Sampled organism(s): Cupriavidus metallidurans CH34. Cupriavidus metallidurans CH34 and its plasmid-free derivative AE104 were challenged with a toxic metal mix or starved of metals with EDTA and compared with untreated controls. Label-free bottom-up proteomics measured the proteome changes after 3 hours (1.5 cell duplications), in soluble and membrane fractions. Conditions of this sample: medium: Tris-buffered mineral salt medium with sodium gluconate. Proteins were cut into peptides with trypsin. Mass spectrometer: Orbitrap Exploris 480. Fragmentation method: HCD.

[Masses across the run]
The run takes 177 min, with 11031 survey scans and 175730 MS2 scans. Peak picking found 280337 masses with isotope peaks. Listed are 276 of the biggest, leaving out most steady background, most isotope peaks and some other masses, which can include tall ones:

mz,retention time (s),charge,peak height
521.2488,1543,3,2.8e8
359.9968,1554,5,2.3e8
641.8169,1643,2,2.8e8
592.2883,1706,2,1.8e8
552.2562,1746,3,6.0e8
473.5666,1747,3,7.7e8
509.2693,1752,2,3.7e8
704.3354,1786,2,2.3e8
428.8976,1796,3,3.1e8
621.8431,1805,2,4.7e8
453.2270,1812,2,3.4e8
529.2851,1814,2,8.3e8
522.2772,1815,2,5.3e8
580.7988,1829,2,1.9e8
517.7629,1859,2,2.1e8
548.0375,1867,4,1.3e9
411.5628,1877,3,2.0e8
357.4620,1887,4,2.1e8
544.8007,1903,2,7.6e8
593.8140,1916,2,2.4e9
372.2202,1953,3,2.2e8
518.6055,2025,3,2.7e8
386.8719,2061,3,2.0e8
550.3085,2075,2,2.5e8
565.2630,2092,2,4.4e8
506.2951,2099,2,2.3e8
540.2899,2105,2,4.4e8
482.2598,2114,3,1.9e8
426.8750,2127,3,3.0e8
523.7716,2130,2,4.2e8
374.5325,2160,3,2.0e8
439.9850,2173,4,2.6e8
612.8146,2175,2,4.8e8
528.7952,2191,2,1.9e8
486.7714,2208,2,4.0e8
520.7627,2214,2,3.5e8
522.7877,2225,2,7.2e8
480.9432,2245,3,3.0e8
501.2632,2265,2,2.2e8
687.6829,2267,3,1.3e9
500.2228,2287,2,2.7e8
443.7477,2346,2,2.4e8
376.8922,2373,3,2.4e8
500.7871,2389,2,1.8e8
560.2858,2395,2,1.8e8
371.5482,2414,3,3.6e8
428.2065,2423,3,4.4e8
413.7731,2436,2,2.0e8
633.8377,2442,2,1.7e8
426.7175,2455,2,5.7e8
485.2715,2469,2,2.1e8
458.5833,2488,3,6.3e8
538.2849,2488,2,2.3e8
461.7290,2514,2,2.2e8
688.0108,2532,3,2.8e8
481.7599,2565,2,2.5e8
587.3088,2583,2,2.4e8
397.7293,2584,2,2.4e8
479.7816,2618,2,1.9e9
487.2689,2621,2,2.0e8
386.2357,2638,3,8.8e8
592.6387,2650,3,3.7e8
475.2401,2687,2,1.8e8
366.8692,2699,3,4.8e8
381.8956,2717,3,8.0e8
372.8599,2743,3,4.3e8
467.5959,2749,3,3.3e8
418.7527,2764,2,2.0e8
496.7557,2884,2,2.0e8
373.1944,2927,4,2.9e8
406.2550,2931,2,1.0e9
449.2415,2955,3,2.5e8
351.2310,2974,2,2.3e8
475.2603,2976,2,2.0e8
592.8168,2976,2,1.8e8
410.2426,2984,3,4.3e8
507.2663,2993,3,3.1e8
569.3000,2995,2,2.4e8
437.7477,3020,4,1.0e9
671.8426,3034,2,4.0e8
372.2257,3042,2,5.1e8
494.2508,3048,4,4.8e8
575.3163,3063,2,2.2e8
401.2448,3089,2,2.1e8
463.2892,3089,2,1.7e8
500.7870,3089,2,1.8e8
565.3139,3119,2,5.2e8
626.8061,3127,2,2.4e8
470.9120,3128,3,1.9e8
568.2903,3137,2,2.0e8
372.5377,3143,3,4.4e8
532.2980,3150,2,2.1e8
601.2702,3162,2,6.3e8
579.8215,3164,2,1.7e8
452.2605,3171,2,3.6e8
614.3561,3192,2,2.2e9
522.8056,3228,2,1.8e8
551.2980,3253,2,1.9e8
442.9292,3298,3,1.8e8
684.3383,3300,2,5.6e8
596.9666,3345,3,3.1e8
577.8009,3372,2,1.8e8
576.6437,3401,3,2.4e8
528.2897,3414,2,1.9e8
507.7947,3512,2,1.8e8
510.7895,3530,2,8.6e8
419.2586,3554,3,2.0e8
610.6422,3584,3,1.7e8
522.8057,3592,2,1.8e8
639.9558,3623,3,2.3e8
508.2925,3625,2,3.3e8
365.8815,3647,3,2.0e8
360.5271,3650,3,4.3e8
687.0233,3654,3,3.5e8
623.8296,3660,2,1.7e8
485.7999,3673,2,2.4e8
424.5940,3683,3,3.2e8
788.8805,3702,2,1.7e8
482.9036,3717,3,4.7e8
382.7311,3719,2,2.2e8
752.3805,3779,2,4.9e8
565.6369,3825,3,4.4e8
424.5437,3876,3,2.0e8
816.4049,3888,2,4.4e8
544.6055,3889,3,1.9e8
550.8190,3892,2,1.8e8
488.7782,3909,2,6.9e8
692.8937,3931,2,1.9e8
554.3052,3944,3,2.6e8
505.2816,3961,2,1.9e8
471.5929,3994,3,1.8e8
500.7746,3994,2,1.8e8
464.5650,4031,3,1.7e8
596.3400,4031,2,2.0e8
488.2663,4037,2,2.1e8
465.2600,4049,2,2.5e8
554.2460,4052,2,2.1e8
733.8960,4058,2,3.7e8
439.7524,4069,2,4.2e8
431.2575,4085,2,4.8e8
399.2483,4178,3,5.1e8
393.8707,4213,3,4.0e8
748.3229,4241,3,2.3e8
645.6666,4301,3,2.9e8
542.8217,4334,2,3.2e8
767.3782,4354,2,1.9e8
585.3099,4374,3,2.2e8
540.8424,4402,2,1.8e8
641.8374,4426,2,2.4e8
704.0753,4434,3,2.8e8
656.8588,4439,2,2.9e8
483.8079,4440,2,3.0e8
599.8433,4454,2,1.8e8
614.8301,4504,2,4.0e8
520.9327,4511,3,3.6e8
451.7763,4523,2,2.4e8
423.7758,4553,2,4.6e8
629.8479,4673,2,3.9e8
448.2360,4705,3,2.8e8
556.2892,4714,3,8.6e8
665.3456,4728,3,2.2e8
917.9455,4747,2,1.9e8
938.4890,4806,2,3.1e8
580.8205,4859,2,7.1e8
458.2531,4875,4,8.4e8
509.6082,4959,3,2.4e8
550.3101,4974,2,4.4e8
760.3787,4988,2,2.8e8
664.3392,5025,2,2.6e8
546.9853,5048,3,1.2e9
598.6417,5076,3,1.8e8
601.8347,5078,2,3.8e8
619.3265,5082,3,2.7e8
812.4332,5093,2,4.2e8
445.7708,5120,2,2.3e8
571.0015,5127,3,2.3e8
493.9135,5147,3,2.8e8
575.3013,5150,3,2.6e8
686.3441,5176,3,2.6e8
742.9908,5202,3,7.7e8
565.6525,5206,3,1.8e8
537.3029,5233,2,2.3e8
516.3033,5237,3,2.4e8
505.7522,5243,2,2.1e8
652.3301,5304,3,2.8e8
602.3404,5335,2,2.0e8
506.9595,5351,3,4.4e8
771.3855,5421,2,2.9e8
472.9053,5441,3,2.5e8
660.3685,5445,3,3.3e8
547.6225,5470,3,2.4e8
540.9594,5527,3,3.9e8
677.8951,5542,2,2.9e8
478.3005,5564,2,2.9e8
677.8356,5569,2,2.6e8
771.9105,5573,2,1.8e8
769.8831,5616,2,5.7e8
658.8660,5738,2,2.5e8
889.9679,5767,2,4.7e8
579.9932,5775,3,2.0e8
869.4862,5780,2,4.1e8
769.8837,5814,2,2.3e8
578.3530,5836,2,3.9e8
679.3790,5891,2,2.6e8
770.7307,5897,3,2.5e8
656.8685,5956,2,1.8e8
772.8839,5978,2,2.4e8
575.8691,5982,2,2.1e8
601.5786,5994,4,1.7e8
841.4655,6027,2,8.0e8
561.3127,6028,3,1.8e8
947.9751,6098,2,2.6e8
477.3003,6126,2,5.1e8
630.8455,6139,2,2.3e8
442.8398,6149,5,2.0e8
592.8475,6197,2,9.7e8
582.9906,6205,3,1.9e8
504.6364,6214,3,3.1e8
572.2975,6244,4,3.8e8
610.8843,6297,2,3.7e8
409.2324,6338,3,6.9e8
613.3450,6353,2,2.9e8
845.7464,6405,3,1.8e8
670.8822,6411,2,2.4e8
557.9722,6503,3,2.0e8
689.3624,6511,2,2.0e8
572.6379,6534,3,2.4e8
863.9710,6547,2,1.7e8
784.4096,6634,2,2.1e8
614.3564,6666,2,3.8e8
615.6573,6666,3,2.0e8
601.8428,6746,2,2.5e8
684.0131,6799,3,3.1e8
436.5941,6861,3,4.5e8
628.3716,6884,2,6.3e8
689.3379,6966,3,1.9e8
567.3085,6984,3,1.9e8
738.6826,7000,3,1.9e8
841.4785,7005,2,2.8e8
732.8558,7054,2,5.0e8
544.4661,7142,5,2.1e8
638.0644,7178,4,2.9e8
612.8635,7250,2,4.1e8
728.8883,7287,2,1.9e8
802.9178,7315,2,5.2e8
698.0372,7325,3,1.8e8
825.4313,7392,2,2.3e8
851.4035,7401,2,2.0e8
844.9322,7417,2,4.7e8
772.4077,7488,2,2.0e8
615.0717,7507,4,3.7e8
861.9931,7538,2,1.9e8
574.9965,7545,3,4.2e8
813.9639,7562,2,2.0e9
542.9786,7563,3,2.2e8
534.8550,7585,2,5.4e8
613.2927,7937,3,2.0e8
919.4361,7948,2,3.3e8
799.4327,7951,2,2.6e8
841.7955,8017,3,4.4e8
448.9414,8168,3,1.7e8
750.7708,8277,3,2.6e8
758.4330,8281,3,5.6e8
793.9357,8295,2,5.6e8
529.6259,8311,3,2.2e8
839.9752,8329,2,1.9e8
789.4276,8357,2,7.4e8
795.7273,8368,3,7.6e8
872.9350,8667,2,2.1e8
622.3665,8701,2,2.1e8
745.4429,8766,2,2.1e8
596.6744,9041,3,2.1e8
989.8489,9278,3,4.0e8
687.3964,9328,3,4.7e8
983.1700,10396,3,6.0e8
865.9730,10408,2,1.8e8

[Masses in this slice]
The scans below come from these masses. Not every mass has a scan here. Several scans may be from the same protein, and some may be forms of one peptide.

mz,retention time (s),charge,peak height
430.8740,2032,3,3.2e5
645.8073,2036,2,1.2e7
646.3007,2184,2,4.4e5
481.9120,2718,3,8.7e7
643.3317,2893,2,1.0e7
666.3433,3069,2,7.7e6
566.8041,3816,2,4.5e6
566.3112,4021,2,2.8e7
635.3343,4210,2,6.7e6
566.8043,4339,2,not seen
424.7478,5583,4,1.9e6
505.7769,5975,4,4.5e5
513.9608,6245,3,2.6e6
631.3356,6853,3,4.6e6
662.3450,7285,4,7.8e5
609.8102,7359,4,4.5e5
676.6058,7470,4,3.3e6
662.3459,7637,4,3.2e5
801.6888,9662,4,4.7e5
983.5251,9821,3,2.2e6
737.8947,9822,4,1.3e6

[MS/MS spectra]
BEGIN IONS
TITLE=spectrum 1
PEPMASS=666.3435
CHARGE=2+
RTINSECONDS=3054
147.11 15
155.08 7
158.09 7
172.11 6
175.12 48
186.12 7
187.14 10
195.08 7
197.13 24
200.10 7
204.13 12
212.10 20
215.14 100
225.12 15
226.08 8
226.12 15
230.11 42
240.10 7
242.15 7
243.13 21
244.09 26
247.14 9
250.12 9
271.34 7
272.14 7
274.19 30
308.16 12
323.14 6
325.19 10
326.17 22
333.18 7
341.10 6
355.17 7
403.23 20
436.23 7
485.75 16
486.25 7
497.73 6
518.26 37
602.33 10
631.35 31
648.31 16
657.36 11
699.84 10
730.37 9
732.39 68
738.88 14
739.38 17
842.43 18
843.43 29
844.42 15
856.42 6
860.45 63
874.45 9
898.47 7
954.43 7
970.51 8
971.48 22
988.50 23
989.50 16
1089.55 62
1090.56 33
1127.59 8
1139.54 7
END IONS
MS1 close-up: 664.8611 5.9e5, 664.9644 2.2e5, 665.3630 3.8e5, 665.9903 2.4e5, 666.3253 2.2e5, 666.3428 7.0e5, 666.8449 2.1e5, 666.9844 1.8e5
First choice: EITQQTLDEVR
Posterior probability: 99%
Source protein: Tryptophan--tRNA ligase (trpS, Q1LRA0)
Ions assigned: 215.14 a2, 732.39 y6, 860.45 y7, 1089.55 y9, 175.12 y1, 230.11 internal-TQ, 518.26 y4, 631.35 y5, 274.19 y2, 988.50 y8, 971.48 y8-NH3, 326.17 b3-H2O, 243.13 b2, 212.10 internal-TQ-H2O, 403.23 y3, 842.43 y7-H2O, 485.75 y8-H2O++, 225.12 b2-H2O, 158.09 y1-NH3, 486.25 y8-NH3++

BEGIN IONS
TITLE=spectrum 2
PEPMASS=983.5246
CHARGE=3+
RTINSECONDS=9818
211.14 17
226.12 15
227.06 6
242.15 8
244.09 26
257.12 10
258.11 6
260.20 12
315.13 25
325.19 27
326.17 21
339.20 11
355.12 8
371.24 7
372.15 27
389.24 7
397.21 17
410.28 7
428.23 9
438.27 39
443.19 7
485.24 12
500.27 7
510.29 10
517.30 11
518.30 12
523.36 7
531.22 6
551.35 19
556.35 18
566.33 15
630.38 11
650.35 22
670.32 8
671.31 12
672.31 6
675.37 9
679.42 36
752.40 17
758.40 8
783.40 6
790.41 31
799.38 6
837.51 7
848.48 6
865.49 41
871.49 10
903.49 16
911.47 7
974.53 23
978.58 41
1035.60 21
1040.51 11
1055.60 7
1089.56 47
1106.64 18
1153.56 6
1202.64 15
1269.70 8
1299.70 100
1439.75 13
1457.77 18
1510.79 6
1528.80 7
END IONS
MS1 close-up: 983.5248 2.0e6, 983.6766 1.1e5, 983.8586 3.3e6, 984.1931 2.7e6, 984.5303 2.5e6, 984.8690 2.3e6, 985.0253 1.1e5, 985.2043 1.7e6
First choice: LPQVLQWLGAQDAAGTPIDALC(cam)LQELK
Posterior probability: 99%
Source protein: Exodeoxyribonuclease III (Xth) (xthA2, Q1LP51)
Ions assigned: 1299.70 y11, 1089.56 y9, 865.49 b7, 978.58 b8, 438.27 b4, 679.42 b6, 790.41 y6, 372.15 internal-GAQD, 325.19 internal-PQV, 244.09 internal-QD, 315.13 internal-AQD, 974.53 y8, 650.35 y11++, 1035.60 b9, 326.17 internal-PID, 551.35 b5, 1457.77 y13, 1106.64 b10, 752.40 internal-PQVLQW, 397.21 internal-PIDA, 211.14 b2, 903.49 y7, 566.33 internal-PQVLQ, 226.12 internal-PQ, 1202.64 y10, 1439.75 y13-H2O, 260.20 y2, 630.38 y5, 517.30 y4, 339.20 b3, 257.12 internal-GAQ, 510.29 internal-PIDAL, 428.23 internal-LQW, 670.32 internal-PIDALC(cam), 242.15 internal-LQ, 500.27 y4-NH3, 389.24 y3, 523.36 a5, 1528.80 y14, 258.11 internal-QE, 1510.79 y14-H2O, 531.22 internal-C(cam)LQE

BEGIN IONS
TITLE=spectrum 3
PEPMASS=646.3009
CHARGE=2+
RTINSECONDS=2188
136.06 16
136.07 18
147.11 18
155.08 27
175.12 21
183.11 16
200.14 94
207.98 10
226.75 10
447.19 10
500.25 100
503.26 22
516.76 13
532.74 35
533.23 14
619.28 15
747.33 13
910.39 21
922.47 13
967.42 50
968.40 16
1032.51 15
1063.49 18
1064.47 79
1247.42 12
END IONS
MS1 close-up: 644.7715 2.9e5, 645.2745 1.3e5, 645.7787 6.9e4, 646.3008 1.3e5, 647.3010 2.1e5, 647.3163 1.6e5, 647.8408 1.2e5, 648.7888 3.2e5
First choice: NIPGYEDAQQ(deam)R
Posterior probability: 55%
Also possible: NIPGYEDAQ(deam)QR (prob. 40%)
Same sequence; the site is what is uncertain.
Source protein: Exodeoxyribonuclease III (Xth) (xthA2, Q1LP51)
Ions assigned (first sequence): 200.14 a2, 1064.47 y9, 967.42 y8, 532.74 y9++, 155.08 internal-PG, 503.26 y4, 175.12 y1, 910.39 y7, 136.07 Imm-Y, 747.33 y6, 447.19 y7-NH3++

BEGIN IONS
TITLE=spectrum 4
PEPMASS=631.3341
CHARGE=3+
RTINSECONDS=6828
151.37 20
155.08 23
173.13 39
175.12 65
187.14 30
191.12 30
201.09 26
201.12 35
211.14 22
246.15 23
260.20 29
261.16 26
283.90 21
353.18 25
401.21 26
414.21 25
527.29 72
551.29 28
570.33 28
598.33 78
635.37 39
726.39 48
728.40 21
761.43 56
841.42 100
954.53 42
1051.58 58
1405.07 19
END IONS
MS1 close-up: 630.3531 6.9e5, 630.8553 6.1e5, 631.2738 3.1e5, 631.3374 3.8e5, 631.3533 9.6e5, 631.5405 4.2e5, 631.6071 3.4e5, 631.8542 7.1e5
First choice: REQLAQDPGYVFDILK
Posterior probability: 99%
Source protein: Tryptophan--tRNA ligase (trpS, Q1LRA0)
Ions assigned: 841.42 b7, 598.33 b5, 527.29 b4, 1051.58 y9, 726.39 b6, 954.53 y8, 635.37 y5, 187.14 y3++, 260.20 y2, 414.21 b3, 155.08 internal-PG

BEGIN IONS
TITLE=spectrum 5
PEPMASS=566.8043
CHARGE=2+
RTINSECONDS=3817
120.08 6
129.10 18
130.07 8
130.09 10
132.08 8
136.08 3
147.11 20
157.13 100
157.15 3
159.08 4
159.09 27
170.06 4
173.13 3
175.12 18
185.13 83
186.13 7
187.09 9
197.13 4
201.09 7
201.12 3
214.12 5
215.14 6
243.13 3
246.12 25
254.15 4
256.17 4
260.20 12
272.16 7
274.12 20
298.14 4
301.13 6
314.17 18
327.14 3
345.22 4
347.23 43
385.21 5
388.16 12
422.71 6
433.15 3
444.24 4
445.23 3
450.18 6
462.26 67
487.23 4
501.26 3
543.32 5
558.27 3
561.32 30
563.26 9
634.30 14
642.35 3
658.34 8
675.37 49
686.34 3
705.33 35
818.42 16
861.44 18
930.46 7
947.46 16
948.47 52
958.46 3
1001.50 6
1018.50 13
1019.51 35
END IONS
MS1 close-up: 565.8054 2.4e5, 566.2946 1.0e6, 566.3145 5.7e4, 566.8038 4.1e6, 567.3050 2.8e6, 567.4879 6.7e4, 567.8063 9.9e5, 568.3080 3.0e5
First choice: IASWNVN(deam)SLK
Posterior probability: 99%
Source protein: Exodeoxyribonuclease III (Xth) (xthA2, Q1LP51)
Ions assigned: 157.13 a2, 185.13 b2, 462.26 y4, 948.47 y8, 675.37 y6, 347.23 y3, 1019.51 y9, 561.32 y5, 159.09 Imm-W, 246.12 internal-SW-CO, 147.11 y1, 274.12 internal-SW, 129.10 y1-H2O, 861.44 y7, 260.20 y2, 388.16 internal-SWN, 130.09 y1-NH3, 658.34 y6-NH3, 272.16 b3, 930.46 y8-H2O, 422.71 y7-NH3++, 301.13 internal-WN, 1001.50 y9-H2O, 214.12 internal-NV, 543.32 y5-H2O, 159.08 internal-AS, 487.23 internal-SWNV, 444.24 y4-H2O, 254.15 b3-H2O, 445.23 y4-NH3, 173.13 internal-SL-CO, 201.12 internal-SL, 501.26 y9-H2O++

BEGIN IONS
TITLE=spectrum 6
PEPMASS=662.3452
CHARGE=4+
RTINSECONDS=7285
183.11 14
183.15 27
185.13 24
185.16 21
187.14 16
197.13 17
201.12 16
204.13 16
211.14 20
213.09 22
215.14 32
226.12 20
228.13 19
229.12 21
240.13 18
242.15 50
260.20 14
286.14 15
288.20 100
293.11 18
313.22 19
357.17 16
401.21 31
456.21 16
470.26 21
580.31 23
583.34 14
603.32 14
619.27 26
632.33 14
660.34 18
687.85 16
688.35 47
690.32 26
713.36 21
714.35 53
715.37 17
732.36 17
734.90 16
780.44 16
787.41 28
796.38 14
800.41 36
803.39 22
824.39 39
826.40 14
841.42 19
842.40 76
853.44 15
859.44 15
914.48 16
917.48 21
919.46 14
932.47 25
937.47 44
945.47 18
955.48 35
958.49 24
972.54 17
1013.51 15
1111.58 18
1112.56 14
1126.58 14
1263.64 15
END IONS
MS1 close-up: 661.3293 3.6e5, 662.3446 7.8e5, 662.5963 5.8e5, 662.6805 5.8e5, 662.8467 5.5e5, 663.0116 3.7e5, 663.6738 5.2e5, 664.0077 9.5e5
First choice: LPDDKYPLAELQAAGFHSIFTGQK
Posterior probability: 90%
Source protein: Exodeoxyribonuclease III (Xth) (xthA2, Q1LP51)
Ions assigned: 714.35 b6-H2O, 183.15 a2, 580.31 y5, 917.48 y8, 211.14 b2, 732.36 b6, 1263.64 y12, 632.33 y12++

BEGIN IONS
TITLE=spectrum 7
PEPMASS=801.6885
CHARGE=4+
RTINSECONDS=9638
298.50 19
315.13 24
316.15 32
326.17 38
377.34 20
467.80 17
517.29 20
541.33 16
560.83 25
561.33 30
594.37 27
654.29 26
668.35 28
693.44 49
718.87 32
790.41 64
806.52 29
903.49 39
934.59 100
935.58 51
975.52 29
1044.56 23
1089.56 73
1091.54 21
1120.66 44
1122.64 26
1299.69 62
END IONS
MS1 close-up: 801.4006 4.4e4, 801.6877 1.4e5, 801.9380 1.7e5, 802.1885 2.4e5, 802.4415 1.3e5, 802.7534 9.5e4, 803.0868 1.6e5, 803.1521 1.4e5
Against scan 2, this peptide measures about 255.17 Da heavier. Shared peaks include scan 2's y6, y7, y9 and y11. Moved by the same mass: that scan's b3 to 594.37 (b5 here), b4 to 693.44 (b6 here), b5 to 806.52 (b7 here), b6 to 934.59 (b8 here), b7 to 1120.66 (b9 here).
First choice: VRLPQVLQWLGAQDAAGTPIDALC(cam)LQELK
Posterior probability: 90%
Source protein: Exodeoxyribonuclease III (Xth) (xthA2, Q1LP51)
Ions assigned: 934.59 b8, 1089.56 y9, 790.41 y6, 1299.69 y11, 693.44 b6, 1120.66 b9, 903.49 y7, 326.17 internal-PID, 561.33 b9++ 13C, 806.52 b7, 594.37 b5, 560.83 b9++, 315.13 internal-AQD, 467.80 b8++

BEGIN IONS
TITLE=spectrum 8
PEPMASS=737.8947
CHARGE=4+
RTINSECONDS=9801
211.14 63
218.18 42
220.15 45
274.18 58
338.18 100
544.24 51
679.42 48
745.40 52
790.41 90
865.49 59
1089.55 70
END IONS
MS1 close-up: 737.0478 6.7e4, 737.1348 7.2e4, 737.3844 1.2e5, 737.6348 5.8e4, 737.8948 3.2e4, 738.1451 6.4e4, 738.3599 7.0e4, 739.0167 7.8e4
The same neutral mass as scan 2, at another charge and at about the same time. Recurring here: scan 2's b2, b6, b7, y6 and y9.
First choice: LPQVLQWLGAQDAAGTPIDALC(cam)LQELK
Posterior probability: 60%
Source protein: Exodeoxyribonuclease III (Xth) (xthA2, Q1LP51), if the peptide is right
Ions assigned: 790.41 y6, 1089.55 y9, 211.14 b2, 865.49 b7, 679.42 b6

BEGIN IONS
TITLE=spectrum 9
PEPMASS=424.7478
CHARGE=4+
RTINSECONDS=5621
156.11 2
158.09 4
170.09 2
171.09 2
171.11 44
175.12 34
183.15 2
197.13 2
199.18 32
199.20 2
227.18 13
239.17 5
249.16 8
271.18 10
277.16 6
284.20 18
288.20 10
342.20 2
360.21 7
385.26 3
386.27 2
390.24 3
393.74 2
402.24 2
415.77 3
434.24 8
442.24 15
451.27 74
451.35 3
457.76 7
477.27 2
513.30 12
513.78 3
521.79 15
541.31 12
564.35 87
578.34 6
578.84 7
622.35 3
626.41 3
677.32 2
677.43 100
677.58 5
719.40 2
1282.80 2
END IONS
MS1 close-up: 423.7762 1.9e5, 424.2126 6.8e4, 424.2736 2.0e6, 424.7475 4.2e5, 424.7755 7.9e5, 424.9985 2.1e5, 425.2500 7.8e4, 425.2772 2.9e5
First choice: RVEGVLQEMLRPIR
Posterior probability: 99%
Source protein: Tryptophan--tRNA ligase (trpS, Q1LRA0)
Ions assigned: 175.12 y1, 521.79 y8++, 442.24 b4, 541.31 b5, 271.18 y4++, 288.20 y2, 457.76 y7++, 578.84 y9++ 13C, 578.34 y9++, 158.09 y1-NH3, 385.26 y3
Likely interfering peptide: GILLYLR, 2+, precursor 424.27. Ions: 171.11 b2, 284.20 b3, 451.27 y3, 564.35 y4, 677.43 y5

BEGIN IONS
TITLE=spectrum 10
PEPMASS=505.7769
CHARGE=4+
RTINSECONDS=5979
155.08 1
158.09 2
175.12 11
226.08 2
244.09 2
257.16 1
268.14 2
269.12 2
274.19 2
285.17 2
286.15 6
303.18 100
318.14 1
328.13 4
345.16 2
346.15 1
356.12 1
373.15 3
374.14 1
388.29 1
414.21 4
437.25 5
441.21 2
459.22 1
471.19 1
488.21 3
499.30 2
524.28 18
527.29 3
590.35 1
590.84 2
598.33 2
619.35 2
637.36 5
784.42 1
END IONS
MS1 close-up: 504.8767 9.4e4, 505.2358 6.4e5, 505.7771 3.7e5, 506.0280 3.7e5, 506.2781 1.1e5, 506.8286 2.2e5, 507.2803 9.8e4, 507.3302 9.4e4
Compared with scan 4, the neutral mass is about 128.10 Da heavier. The peaks in common include scan 4's b3, b4 and b5. Moved by the same mass: scan 4's y2 to 388.29 (y3 here).
First choice: REQLAQDPGYVFDILKK
Posterior probability: 90%
Source protein: Tryptophan--tRNA ligase (trpS, Q1LRA0)
Ions assigned: 286.15 b2, 414.21 b3, 527.29 b4, 269.12 b2-NH3, 598.33 b5, 590.84 y10++ 13C, 268.14 b2-H2O, 590.35 y10++, 388.29 y3

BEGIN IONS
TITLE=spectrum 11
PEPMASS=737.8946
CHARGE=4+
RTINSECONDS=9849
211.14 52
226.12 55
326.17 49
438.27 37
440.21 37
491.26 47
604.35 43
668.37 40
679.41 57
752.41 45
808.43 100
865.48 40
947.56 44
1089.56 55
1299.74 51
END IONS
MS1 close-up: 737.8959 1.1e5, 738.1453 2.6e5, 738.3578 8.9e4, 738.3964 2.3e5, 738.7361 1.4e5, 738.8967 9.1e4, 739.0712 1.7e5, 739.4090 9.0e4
The same neutral mass as scan 2, at another charge. Shared peaks include scan 2's b2, b4, b6, b7 and y9.
First choice: LPQVLQWLGAQDAAGTPIDALC(cam)LQELK
Posterior probability: 60%
Source protein: Exodeoxyribonuclease III (Xth) (xthA2, Q1LP51), if the peptide is right
Ions assigned: 679.41 b6, 1089.56 y9, 211.14 b2, 326.17 internal-PID, 865.48 b7, 438.27 b4

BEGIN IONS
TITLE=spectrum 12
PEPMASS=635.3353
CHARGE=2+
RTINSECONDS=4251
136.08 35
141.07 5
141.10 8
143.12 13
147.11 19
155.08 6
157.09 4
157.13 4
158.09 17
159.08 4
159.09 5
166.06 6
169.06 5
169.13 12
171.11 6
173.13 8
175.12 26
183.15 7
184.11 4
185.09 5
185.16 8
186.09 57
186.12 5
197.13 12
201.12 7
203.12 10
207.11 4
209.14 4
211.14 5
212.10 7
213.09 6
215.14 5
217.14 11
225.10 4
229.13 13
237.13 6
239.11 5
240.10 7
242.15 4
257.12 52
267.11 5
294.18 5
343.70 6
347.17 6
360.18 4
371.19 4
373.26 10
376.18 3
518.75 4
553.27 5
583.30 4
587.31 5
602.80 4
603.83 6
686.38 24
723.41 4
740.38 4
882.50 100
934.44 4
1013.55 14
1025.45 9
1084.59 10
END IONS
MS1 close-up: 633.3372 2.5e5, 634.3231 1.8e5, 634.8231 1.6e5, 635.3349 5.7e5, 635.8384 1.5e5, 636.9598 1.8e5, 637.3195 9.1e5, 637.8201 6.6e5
First choice: NAAMPVPTDVVR
Posterior probability: 99%
Source protein: Exodeoxyribonuclease III (Xth) (xthA2, Q1LP51)
Ions assigned: 882.50 y8, 186.09 b2, 257.12 b3, 175.12 y1, 686.38 y6, 158.09 a2, 1013.55 y9, 229.13 a3, 197.13 internal-PV, 169.13 internal-PV-CO, 1084.59 y10, 373.26 y3, 240.10 b3-NH3, 343.70 y6++, 294.18 internal-PVP, 239.11 b3-H2O, 169.06 b2-NH3

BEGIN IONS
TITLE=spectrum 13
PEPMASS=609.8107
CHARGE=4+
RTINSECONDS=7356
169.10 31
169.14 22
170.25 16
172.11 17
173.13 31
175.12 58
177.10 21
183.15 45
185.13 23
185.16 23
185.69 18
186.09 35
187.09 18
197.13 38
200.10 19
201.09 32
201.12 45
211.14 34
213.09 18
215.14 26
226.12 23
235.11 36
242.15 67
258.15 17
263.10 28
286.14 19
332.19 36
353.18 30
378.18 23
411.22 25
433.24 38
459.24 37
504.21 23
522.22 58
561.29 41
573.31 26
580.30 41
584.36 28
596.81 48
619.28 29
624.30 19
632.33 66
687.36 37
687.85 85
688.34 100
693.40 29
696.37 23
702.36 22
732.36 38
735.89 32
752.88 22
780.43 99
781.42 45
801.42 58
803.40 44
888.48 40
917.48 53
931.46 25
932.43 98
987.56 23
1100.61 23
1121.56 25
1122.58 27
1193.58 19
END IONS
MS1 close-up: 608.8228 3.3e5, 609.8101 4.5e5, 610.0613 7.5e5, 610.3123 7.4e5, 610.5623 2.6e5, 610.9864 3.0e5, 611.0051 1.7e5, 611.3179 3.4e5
Compared with scan 6, this peptide measures about 210.14 Da lighter. Recurring here: scan 6's y5, y8 and y12++. Moved by the same mass: scan 6's b6 to 522.22 (b4 here).
First choice: DDKYPLAELQAAGFHSIFTGQK
Posterior probability: 99%
Source protein: Exodeoxyribonuclease III (Xth) (xthA2, Q1LP51)
Ions assigned: 780.43 y7, 932.43 b8, 687.85 y13-NH3++, 242.15 internal-LQ, 632.33 y12++, 522.22 b4, 917.48 y8, 596.81 y11++, 183.15 internal-PL-CO, 201.12 internal-SI, 803.40 b7, 561.29 y10++, 580.30 y5, 433.24 y4, 732.36 b6, 687.36 y13-H2O++, 459.24 y8++, 332.19 y3, 186.09 internal-GQ, 211.14 internal-PL, 201.09 internal-AE, 173.13 internal-SI-CO, 619.28 b5, 693.40 y6, 1121.56 y10, 411.22 internal-PLAE, 185.13 internal-LA, 696.37 y13++, 504.21 b4-H2O, 702.36 b19+++, 200.10 internal-QA, 172.11 internal-QA-CO, 258.15 y2-NH3

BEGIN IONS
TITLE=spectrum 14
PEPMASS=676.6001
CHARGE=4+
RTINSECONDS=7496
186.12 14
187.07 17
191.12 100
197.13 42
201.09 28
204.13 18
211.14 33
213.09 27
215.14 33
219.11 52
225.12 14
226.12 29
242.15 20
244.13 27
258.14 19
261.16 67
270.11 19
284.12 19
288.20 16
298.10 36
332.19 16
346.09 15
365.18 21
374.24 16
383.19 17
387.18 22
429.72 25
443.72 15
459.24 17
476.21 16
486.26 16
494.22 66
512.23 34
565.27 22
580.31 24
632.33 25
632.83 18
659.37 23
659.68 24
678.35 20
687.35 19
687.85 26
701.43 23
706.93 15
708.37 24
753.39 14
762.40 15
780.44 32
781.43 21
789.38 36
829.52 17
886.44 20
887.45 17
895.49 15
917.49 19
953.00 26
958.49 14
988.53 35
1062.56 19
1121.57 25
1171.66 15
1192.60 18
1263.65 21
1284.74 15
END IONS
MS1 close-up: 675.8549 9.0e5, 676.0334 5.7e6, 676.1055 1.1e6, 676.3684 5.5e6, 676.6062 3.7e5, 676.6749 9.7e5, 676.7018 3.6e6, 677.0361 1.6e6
First choice: LPDDK(cam)YPLAELQAAGFHSIFTGQK
Posterior probability: 20%
Also possible: (cam)-LPDDKYPLAELQAAGFHSIFTGQK (prob. 15%)
Same sequence; the site is what is uncertain.
Source protein: Exodeoxyribonuclease III (Xth) (xthA2, Q1LP51), if the peptide is right
Ions assigned (first sequence): 789.38 b6, 211.14 b2, 780.44 y7, 687.85 y13-NH3++, 1121.57 y10, 632.33 y12++, 580.31 y5, 1263.65 y12, 886.44 b7, 917.49 y8, 687.35 y13-H2O++, 1062.56 b19++, 258.14 y2-NH3, 1192.60 y11, 459.24 y8++, 332.19 y3, 443.72 b7++

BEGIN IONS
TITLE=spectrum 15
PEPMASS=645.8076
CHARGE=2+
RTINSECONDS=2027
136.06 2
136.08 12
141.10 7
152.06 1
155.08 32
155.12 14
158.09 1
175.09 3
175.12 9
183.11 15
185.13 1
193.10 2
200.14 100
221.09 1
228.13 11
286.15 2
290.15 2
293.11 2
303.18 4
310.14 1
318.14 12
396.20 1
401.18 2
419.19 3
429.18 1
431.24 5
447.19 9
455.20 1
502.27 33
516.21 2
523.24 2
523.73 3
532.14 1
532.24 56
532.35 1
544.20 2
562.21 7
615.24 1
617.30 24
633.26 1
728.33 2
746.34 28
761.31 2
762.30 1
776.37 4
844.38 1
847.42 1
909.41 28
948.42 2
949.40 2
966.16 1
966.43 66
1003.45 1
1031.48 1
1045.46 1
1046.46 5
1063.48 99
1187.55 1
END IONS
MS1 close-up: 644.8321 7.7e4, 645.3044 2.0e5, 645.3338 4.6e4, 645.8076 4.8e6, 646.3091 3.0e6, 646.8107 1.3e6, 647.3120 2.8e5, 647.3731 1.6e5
First choice: NIPGYEDAQQR
Posterior probability: 99%
Source protein: Exodeoxyribonuclease III (Xth) (xthA2, Q1LP51)
Ions assigned: 200.14 a2, 1063.48 y9, 966.43 y8, 532.24 y9++, 502.27 y4, 155.08 internal-PG, 909.41 y7, 746.34 y6, 617.30 y5, 136.08 Imm-Y, 318.14 internal-PGY, 228.13 b2, 447.19 internal-PGYE, 175.12 y1, 562.21 internal-PGYED, 1046.46 y9-NH3, 431.24 y3, 303.18 y2, 523.73 y9-NH3++, 286.15 y2-NH3, 728.33 y6-H2O, 949.40 y8-NH3, 293.11 internal-YE, 523.24 y9-H2O++, 193.10 internal-GY-CO, 948.42 y8-H2O, 158.09 y1-NH3, 221.09 internal-GY, 1045.46 y9-H2O, 455.20 y7++

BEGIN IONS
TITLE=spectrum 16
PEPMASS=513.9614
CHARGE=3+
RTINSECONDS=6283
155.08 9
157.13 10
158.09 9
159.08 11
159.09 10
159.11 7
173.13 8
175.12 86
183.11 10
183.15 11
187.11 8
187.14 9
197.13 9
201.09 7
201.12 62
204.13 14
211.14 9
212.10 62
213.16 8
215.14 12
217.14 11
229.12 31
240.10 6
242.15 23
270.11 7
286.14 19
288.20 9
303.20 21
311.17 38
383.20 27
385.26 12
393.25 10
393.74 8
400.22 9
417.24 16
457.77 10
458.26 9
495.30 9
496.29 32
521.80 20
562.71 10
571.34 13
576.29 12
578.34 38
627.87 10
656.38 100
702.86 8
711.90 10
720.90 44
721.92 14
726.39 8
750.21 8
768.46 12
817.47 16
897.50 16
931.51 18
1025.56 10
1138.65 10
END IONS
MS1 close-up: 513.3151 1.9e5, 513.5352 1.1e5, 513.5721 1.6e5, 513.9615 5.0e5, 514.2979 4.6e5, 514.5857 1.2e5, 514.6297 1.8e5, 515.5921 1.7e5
Relative to scan 9, this peptide measures about 156.10 Da lighter. Shared peaks include scan 9's y1, y2, y3, y7++, y8++ and y9++. Shifted by that mass: that scan's b4 to 286.14 (b3 here).
First choice: VEGVLQEMLRPIR
Posterior probability: 99%
Source protein: Tryptophan--tRNA ligase (trpS, Q1LRA0)
Ions assigned: 656.38 y11++, 175.12 y1, 201.12 a2, 720.90 y12++, 578.34 y9++, 229.12 b2, 242.15 internal-LQ, 521.80 y8++, 286.14 b3, 897.50 y7-NH3, 385.26 y3, 768.46 y6-NH3, 183.15 internal-PI-CO, 457.77 y7++, 627.87 y10++, 1138.65 y9-NH3, 711.90 y12-H2O++, 393.25 y6++, 1025.56 y8-NH3, 211.14 internal-PI, 288.20 y2, 158.09 y1-NH3, 213.16 internal-VL

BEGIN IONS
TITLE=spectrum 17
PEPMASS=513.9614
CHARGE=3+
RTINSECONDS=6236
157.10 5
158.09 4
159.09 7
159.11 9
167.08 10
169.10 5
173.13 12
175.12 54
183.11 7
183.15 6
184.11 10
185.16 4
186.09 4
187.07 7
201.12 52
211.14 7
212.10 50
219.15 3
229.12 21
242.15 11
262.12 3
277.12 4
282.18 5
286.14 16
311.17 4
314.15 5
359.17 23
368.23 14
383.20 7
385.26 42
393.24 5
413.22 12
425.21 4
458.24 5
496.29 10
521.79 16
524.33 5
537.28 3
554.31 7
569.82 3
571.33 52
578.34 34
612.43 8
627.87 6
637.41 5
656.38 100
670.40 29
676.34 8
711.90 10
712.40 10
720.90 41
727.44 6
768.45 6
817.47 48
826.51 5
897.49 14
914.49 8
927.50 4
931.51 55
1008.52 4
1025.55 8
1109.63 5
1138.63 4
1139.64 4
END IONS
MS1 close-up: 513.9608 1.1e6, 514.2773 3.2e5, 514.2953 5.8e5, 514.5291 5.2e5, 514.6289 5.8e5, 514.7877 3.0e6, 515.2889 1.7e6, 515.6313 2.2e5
Same precursor as scan 16. Shared peaks include that scan's y1, y3, y6++, y8++, y9++, y10++, y11++ and y12++.
First choice: VEGVLQEMLRPIR
Posterior probability: 99%
Source protein: Tryptophan--tRNA ligase (trpS, Q1LRA0)
Ions assigned: 656.38 y11++, 175.12 y1, 201.12 a2, 385.26 y3, 720.90 y12++, 578.34 y9++, 229.12 b2, 521.79 y8++, 286.14 b3, 368.23 y3-NH3, 897.49 y7-NH3, 242.15 internal-LQ, 712.40 y12-H2O++ 13C, 711.90 y12-H2O++, 1025.55 y8-NH3, 211.14 internal-PI, 187.07 internal-EG, 768.45 y6-NH3, 627.87 y10++, 183.15 internal-PI-CO, 637.41 y5-NH3, 393.24 y6++, 157.10 internal-GV, 524.33 y4-NH3, 158.09 y1-NH3, 1139.64 y9-NH3 13C, 1138.63 y9-NH3, 569.82 y9-NH3++

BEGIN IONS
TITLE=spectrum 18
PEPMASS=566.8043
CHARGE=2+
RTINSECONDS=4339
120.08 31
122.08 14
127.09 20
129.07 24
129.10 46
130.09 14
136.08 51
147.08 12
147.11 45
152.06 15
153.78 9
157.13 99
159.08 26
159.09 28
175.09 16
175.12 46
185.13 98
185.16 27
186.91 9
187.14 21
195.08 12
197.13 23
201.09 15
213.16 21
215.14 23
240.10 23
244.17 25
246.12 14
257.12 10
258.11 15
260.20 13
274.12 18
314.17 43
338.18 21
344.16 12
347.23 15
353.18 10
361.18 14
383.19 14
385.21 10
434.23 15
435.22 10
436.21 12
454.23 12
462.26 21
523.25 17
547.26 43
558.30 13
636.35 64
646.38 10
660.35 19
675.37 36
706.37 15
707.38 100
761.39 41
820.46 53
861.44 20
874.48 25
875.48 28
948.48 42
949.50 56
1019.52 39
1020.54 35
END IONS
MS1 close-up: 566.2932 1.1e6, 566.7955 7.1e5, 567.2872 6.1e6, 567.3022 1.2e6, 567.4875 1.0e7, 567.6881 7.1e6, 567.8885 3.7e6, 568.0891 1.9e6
Same precursor as scan 5, but 9 min later. Recurring here: scan 5's y1, y2, y3, y4, y6, y7, y8 and y9.
First choice: IASWNVN(deam)SLK
Posterior probability: 95%
Source protein: Exodeoxyribonuclease III (Xth) (xthA2, Q1LP51)
Ions assigned: 157.13 a2, 185.13 b2, 129.10 y1-H2O, 147.11 y1, 948.48 y8, 1019.52 y9, 675.37 y6, 159.09 Imm-W, 244.17 a3, 462.26 y4, 861.44 y7, 347.23 y3, 130.09 y1-NH3, 260.20 y2

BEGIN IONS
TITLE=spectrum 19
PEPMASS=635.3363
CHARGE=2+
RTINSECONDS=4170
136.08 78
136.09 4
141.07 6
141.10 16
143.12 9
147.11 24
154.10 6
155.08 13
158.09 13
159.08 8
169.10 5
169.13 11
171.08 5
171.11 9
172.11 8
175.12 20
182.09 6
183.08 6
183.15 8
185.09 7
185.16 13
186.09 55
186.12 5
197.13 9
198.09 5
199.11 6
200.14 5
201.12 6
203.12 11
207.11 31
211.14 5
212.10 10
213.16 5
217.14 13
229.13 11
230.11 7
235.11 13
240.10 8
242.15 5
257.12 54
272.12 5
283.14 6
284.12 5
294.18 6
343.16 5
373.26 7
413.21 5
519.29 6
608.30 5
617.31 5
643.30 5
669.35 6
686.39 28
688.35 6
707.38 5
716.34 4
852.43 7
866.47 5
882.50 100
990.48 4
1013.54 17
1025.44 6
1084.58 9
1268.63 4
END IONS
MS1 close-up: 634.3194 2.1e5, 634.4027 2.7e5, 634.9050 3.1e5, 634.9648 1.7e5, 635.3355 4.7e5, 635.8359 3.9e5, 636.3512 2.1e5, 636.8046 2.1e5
The same precursor as scan 12. Recurring here: that scan's b2, b3, y1, y3, y6, y8, y9 and y10.
First choice: NAAMPVPTDVVR
Posterior probability: 99%
Source protein: Exodeoxyribonuclease III (Xth) (xthA2, Q1LP51)
Ions assigned: 882.50 y8, 186.09 b2, 257.12 b3, 686.39 y6, 175.12 y1, 1013.54 y9, 158.09 a2, 169.13 internal-PV-CO, 229.13 a3, 197.13 internal-PV, 171.11 internal-PT-CO, 1084.58 y10, 240.10 b3-NH3, 373.26 y3, 199.11 internal-PT, 294.18 internal-PVP, 669.35 y6-NH3, 413.21 internal-VPTD

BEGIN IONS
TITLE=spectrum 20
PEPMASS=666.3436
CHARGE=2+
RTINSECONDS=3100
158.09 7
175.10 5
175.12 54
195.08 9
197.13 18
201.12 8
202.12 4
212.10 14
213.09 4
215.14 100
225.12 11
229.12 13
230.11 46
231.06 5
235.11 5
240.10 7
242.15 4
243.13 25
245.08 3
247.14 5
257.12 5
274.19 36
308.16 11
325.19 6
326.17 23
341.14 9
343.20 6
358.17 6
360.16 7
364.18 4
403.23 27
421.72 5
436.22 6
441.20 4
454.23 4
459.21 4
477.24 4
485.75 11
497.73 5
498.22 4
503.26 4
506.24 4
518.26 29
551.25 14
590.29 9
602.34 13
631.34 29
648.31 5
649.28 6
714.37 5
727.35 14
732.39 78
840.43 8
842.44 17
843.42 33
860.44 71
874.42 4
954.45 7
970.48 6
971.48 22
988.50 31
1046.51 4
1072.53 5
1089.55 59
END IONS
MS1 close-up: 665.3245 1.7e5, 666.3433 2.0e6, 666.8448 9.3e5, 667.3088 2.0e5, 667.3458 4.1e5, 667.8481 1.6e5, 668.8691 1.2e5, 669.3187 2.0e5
The same precursor as scan 1. Recurring here: that scan's y2, y3, y4, y5, y6, y7, y8 and y9.
First choice: EITQQTLDEVR
Posterior probability: 99%
Source protein: Tryptophan--tRNA ligase (trpS, Q1LRA0)
Ions assigned: 215.14 a2, 732.39 y6, 860.44 y7, 1089.55 y9, 175.12 y1, 230.11 internal-TQ, 274.19 y2, 843.42 y7-NH3, 988.50 y8, 518.26 y4, 631.34 y5, 403.23 y3, 243.13 b2, 326.17 b3-H2O, 971.48 y8-NH3, 842.44 y7-H2O, 212.10 internal-TQ-H2O, 229.12 internal-LD, 225.12 b2-H2O, 485.75 y8-H2O++, 201.12 internal-LD-CO, 158.09 y1-NH3, 358.17 internal-TQQ, 325.19 internal-ITQ-H2O, 343.20 internal-ITQ, 257.12 internal-QQ, 421.72 y7-H2O++, 1072.53 y9-NH3, 714.37 y6-H2O, 454.23 b4-H2O, 202.12 internal-TQ-CO, 245.08 internal-DE

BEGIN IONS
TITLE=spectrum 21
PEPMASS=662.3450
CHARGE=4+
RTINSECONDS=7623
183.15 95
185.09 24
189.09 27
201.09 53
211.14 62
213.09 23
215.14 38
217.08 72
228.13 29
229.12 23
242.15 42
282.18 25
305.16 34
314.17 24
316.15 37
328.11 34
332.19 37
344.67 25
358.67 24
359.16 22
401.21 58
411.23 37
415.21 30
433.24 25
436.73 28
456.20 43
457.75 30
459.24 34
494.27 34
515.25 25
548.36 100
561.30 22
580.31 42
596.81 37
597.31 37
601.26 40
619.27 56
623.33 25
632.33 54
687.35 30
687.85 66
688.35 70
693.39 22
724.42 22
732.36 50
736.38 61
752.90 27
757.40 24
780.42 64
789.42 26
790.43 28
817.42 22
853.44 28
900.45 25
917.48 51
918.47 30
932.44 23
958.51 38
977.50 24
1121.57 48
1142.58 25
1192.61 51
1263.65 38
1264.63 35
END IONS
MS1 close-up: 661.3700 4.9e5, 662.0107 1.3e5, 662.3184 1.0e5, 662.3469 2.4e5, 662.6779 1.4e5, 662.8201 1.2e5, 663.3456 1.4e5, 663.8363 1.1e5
The same precursor as scan 6, but 6 min later. Shared peaks include scan 6's b2, b6, y5, y8, y12 and y12++.
First choice: LPDDKYPLAELQAAGFHSIFTGQK
Posterior probability: 99%
Source protein: Exodeoxyribonuclease III (Xth) (xthA2, Q1LP51)
Ions assigned: 183.15 a2, 688.35 y13-NH3++ 13C, 687.85 y13-NH3++, 780.42 y7, 211.14 b2, 619.27 internal-PDDKY, 632.33 y12++, 201.09 internal-AE, 1192.61 y11, 917.48 y8, 732.36 b6, 1121.57 y10, 580.31 y5, 242.15 internal-LQ, 1263.65 y12, 332.19 y3, 597.31 y11++ 13C, 596.81 y11++, 411.23 internal-PLAE, 459.24 y8++, 328.11 internal-PDD, 415.21 b7++, 687.35 y13-H2O++, 752.90 y14++, 433.24 y4, 900.45 y8-NH3, 282.18 internal-PLA, 623.33 y12-H2O++, 1142.58 b10, 977.50 b18++, 185.09 internal-PD-CO, 314.17 internal-LAE, 213.09 internal-PD, 693.39 y6, 561.30 y10++, 817.42 y15++

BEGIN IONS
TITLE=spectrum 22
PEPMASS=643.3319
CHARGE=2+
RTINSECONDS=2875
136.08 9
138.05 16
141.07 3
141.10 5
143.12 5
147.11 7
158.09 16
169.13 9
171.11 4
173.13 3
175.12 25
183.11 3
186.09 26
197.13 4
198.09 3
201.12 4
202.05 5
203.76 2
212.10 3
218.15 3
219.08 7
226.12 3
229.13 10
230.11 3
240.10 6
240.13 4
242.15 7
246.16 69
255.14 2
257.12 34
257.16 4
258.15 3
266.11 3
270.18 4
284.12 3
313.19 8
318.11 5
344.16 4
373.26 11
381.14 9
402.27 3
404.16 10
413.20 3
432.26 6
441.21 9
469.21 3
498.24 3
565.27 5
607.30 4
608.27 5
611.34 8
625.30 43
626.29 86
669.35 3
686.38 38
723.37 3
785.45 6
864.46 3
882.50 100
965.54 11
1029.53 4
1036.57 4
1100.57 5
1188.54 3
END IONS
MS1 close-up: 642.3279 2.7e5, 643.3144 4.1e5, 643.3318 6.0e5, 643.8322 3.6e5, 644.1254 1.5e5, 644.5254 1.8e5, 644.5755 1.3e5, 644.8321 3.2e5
Relative to scan 19, this peptide measures about 15.99 Da heavier. The peaks in common include scan 19's b2, b3, y1, y3, y6 and y8. Shifted by that mass: scan 19's y10 to 1100.57.
First choice: NAAM(ox)PVPTDVVR
Posterior probability: 99%
Source protein: Exodeoxyribonuclease III (Xth) (xthA2, Q1LP51)
Ions assigned: 882.50 y8, 686.38 y6, 257.12 b3, 186.09 b2, 175.12 y1, 158.09 a2, 373.26 y3, 965.54 y9-CH4SO, 229.13 a3, 404.16 b4, 169.13 internal-PV-CO, 611.34 parent-CH4SO++, 219.08 internal-AM(ox), 240.10 b3-NH3, 785.45 y7, 1100.57 y10, 1036.57 y10-CH4SO, 257.16 y2-NH3, 197.13 internal-PV, 413.20 internal-VPTD, 669.35 y6-NH3

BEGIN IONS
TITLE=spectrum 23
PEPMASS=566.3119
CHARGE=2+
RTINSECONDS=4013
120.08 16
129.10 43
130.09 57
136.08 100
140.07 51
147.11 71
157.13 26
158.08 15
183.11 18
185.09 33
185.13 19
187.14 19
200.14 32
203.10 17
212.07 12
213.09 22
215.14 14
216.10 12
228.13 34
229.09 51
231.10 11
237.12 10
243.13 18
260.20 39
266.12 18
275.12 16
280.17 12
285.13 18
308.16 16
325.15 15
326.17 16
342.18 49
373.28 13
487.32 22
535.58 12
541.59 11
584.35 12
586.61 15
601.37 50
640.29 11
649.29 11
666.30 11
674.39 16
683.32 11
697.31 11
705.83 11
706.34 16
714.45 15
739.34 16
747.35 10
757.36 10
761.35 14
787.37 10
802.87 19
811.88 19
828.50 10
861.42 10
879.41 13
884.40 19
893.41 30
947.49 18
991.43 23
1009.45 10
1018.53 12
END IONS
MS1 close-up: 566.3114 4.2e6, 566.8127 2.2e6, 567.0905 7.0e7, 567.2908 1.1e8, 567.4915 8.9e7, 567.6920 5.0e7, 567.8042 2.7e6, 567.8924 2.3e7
Compared with scan 5, the neutral mass is about 0.98 Da lighter. Recurring here: scan 5's b2, y1 and y2. Moved by the same mass: that scan's y8 to 947.49, y9 to 1018.53.
First choice: IASWNVNSLK
Posterior probability: 99%
Source protein: Exodeoxyribonuclease III (Xth) (xthA2, Q1LP51)
Ions assigned: 147.11 y1, 130.09 y1-NH3, 129.10 y1-H2O, 260.20 y2, 157.13 a2, 185.13 b2, 947.49 y8, 1018.53 y9
Likely interfering peptide: HHQTYVTNLNNLIK, 3+, precursor 565.64. Ions: 275.12 b2, 373.28 y3, 487.32 y4, 601.37 y5, 714.45 y6

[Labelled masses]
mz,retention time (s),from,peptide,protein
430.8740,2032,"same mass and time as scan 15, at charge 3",NIPGYEDAQQR,xthA2
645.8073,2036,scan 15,NIPGYEDAQQR,xthA2
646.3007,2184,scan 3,NIPGYEDAQQ(deam)R (site uncertain),xthA2
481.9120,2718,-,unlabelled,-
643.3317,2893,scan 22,NAAM(ox)PVPTDVVR,xthA2
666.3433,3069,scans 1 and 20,EITQQTLDEVR,trpS
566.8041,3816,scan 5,IASWNVN(deam)SLK,xthA2
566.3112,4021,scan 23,IASWNVNSLK,xthA2
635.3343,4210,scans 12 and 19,NAAMPVPTDVVR,xthA2
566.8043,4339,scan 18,IASWNVN(deam)SLK,xthA2
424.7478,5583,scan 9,RVEGVLQEMLRPIR,trpS
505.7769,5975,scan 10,REQLAQDPGYVFDILKK,trpS
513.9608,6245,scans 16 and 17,VEGVLQEMLRPIR,trpS
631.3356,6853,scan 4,REQLAQDPGYVFDILK,trpS
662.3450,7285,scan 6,LPDDKYPLAELQAAGFHSIFTGQK,xthA2
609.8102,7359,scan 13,DDKYPLAELQAAGFHSIFTGQK,xthA2
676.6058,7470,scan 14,LPDDK(cam)YPLAELQAAGFHSIFTGQK (only a guess),"xthA2, if the peptide is right"
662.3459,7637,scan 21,LPDDKYPLAELQAAGFHSIFTGQK,xthA2
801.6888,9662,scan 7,VRLPQVLQWLGAQDAAGTPIDALC(cam)LQELK,xthA2
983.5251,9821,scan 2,LPQVLQWLGAQDAAGTPIDALC(cam)LQELK,xthA2
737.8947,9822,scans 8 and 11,LPQVLQWLGAQDAAGTPIDALC(cam)LQELK (uncertain),"xthA2, if the peptide is right"

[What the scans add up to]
- Scans 1, 4, 9, 10, 16, 17 and 20: 5 peptides of Tryptophan--tRNA ligase (trpS, Q1LRA0). These scans cover residues 283-296, 299-315 and 322-332 of its 342 residues.
- Scans 2, 3, 5, 6, 7, 12, 13, 15, 18, 19, 21, 22 and 23: 7 peptides of Exodeoxyribonuclease III (Xth) (xthA2, Q1LP51). These scans cover residues 3-65 and 76-98 of its 265 residues. Scans 8, 11 and 14 may belong here too.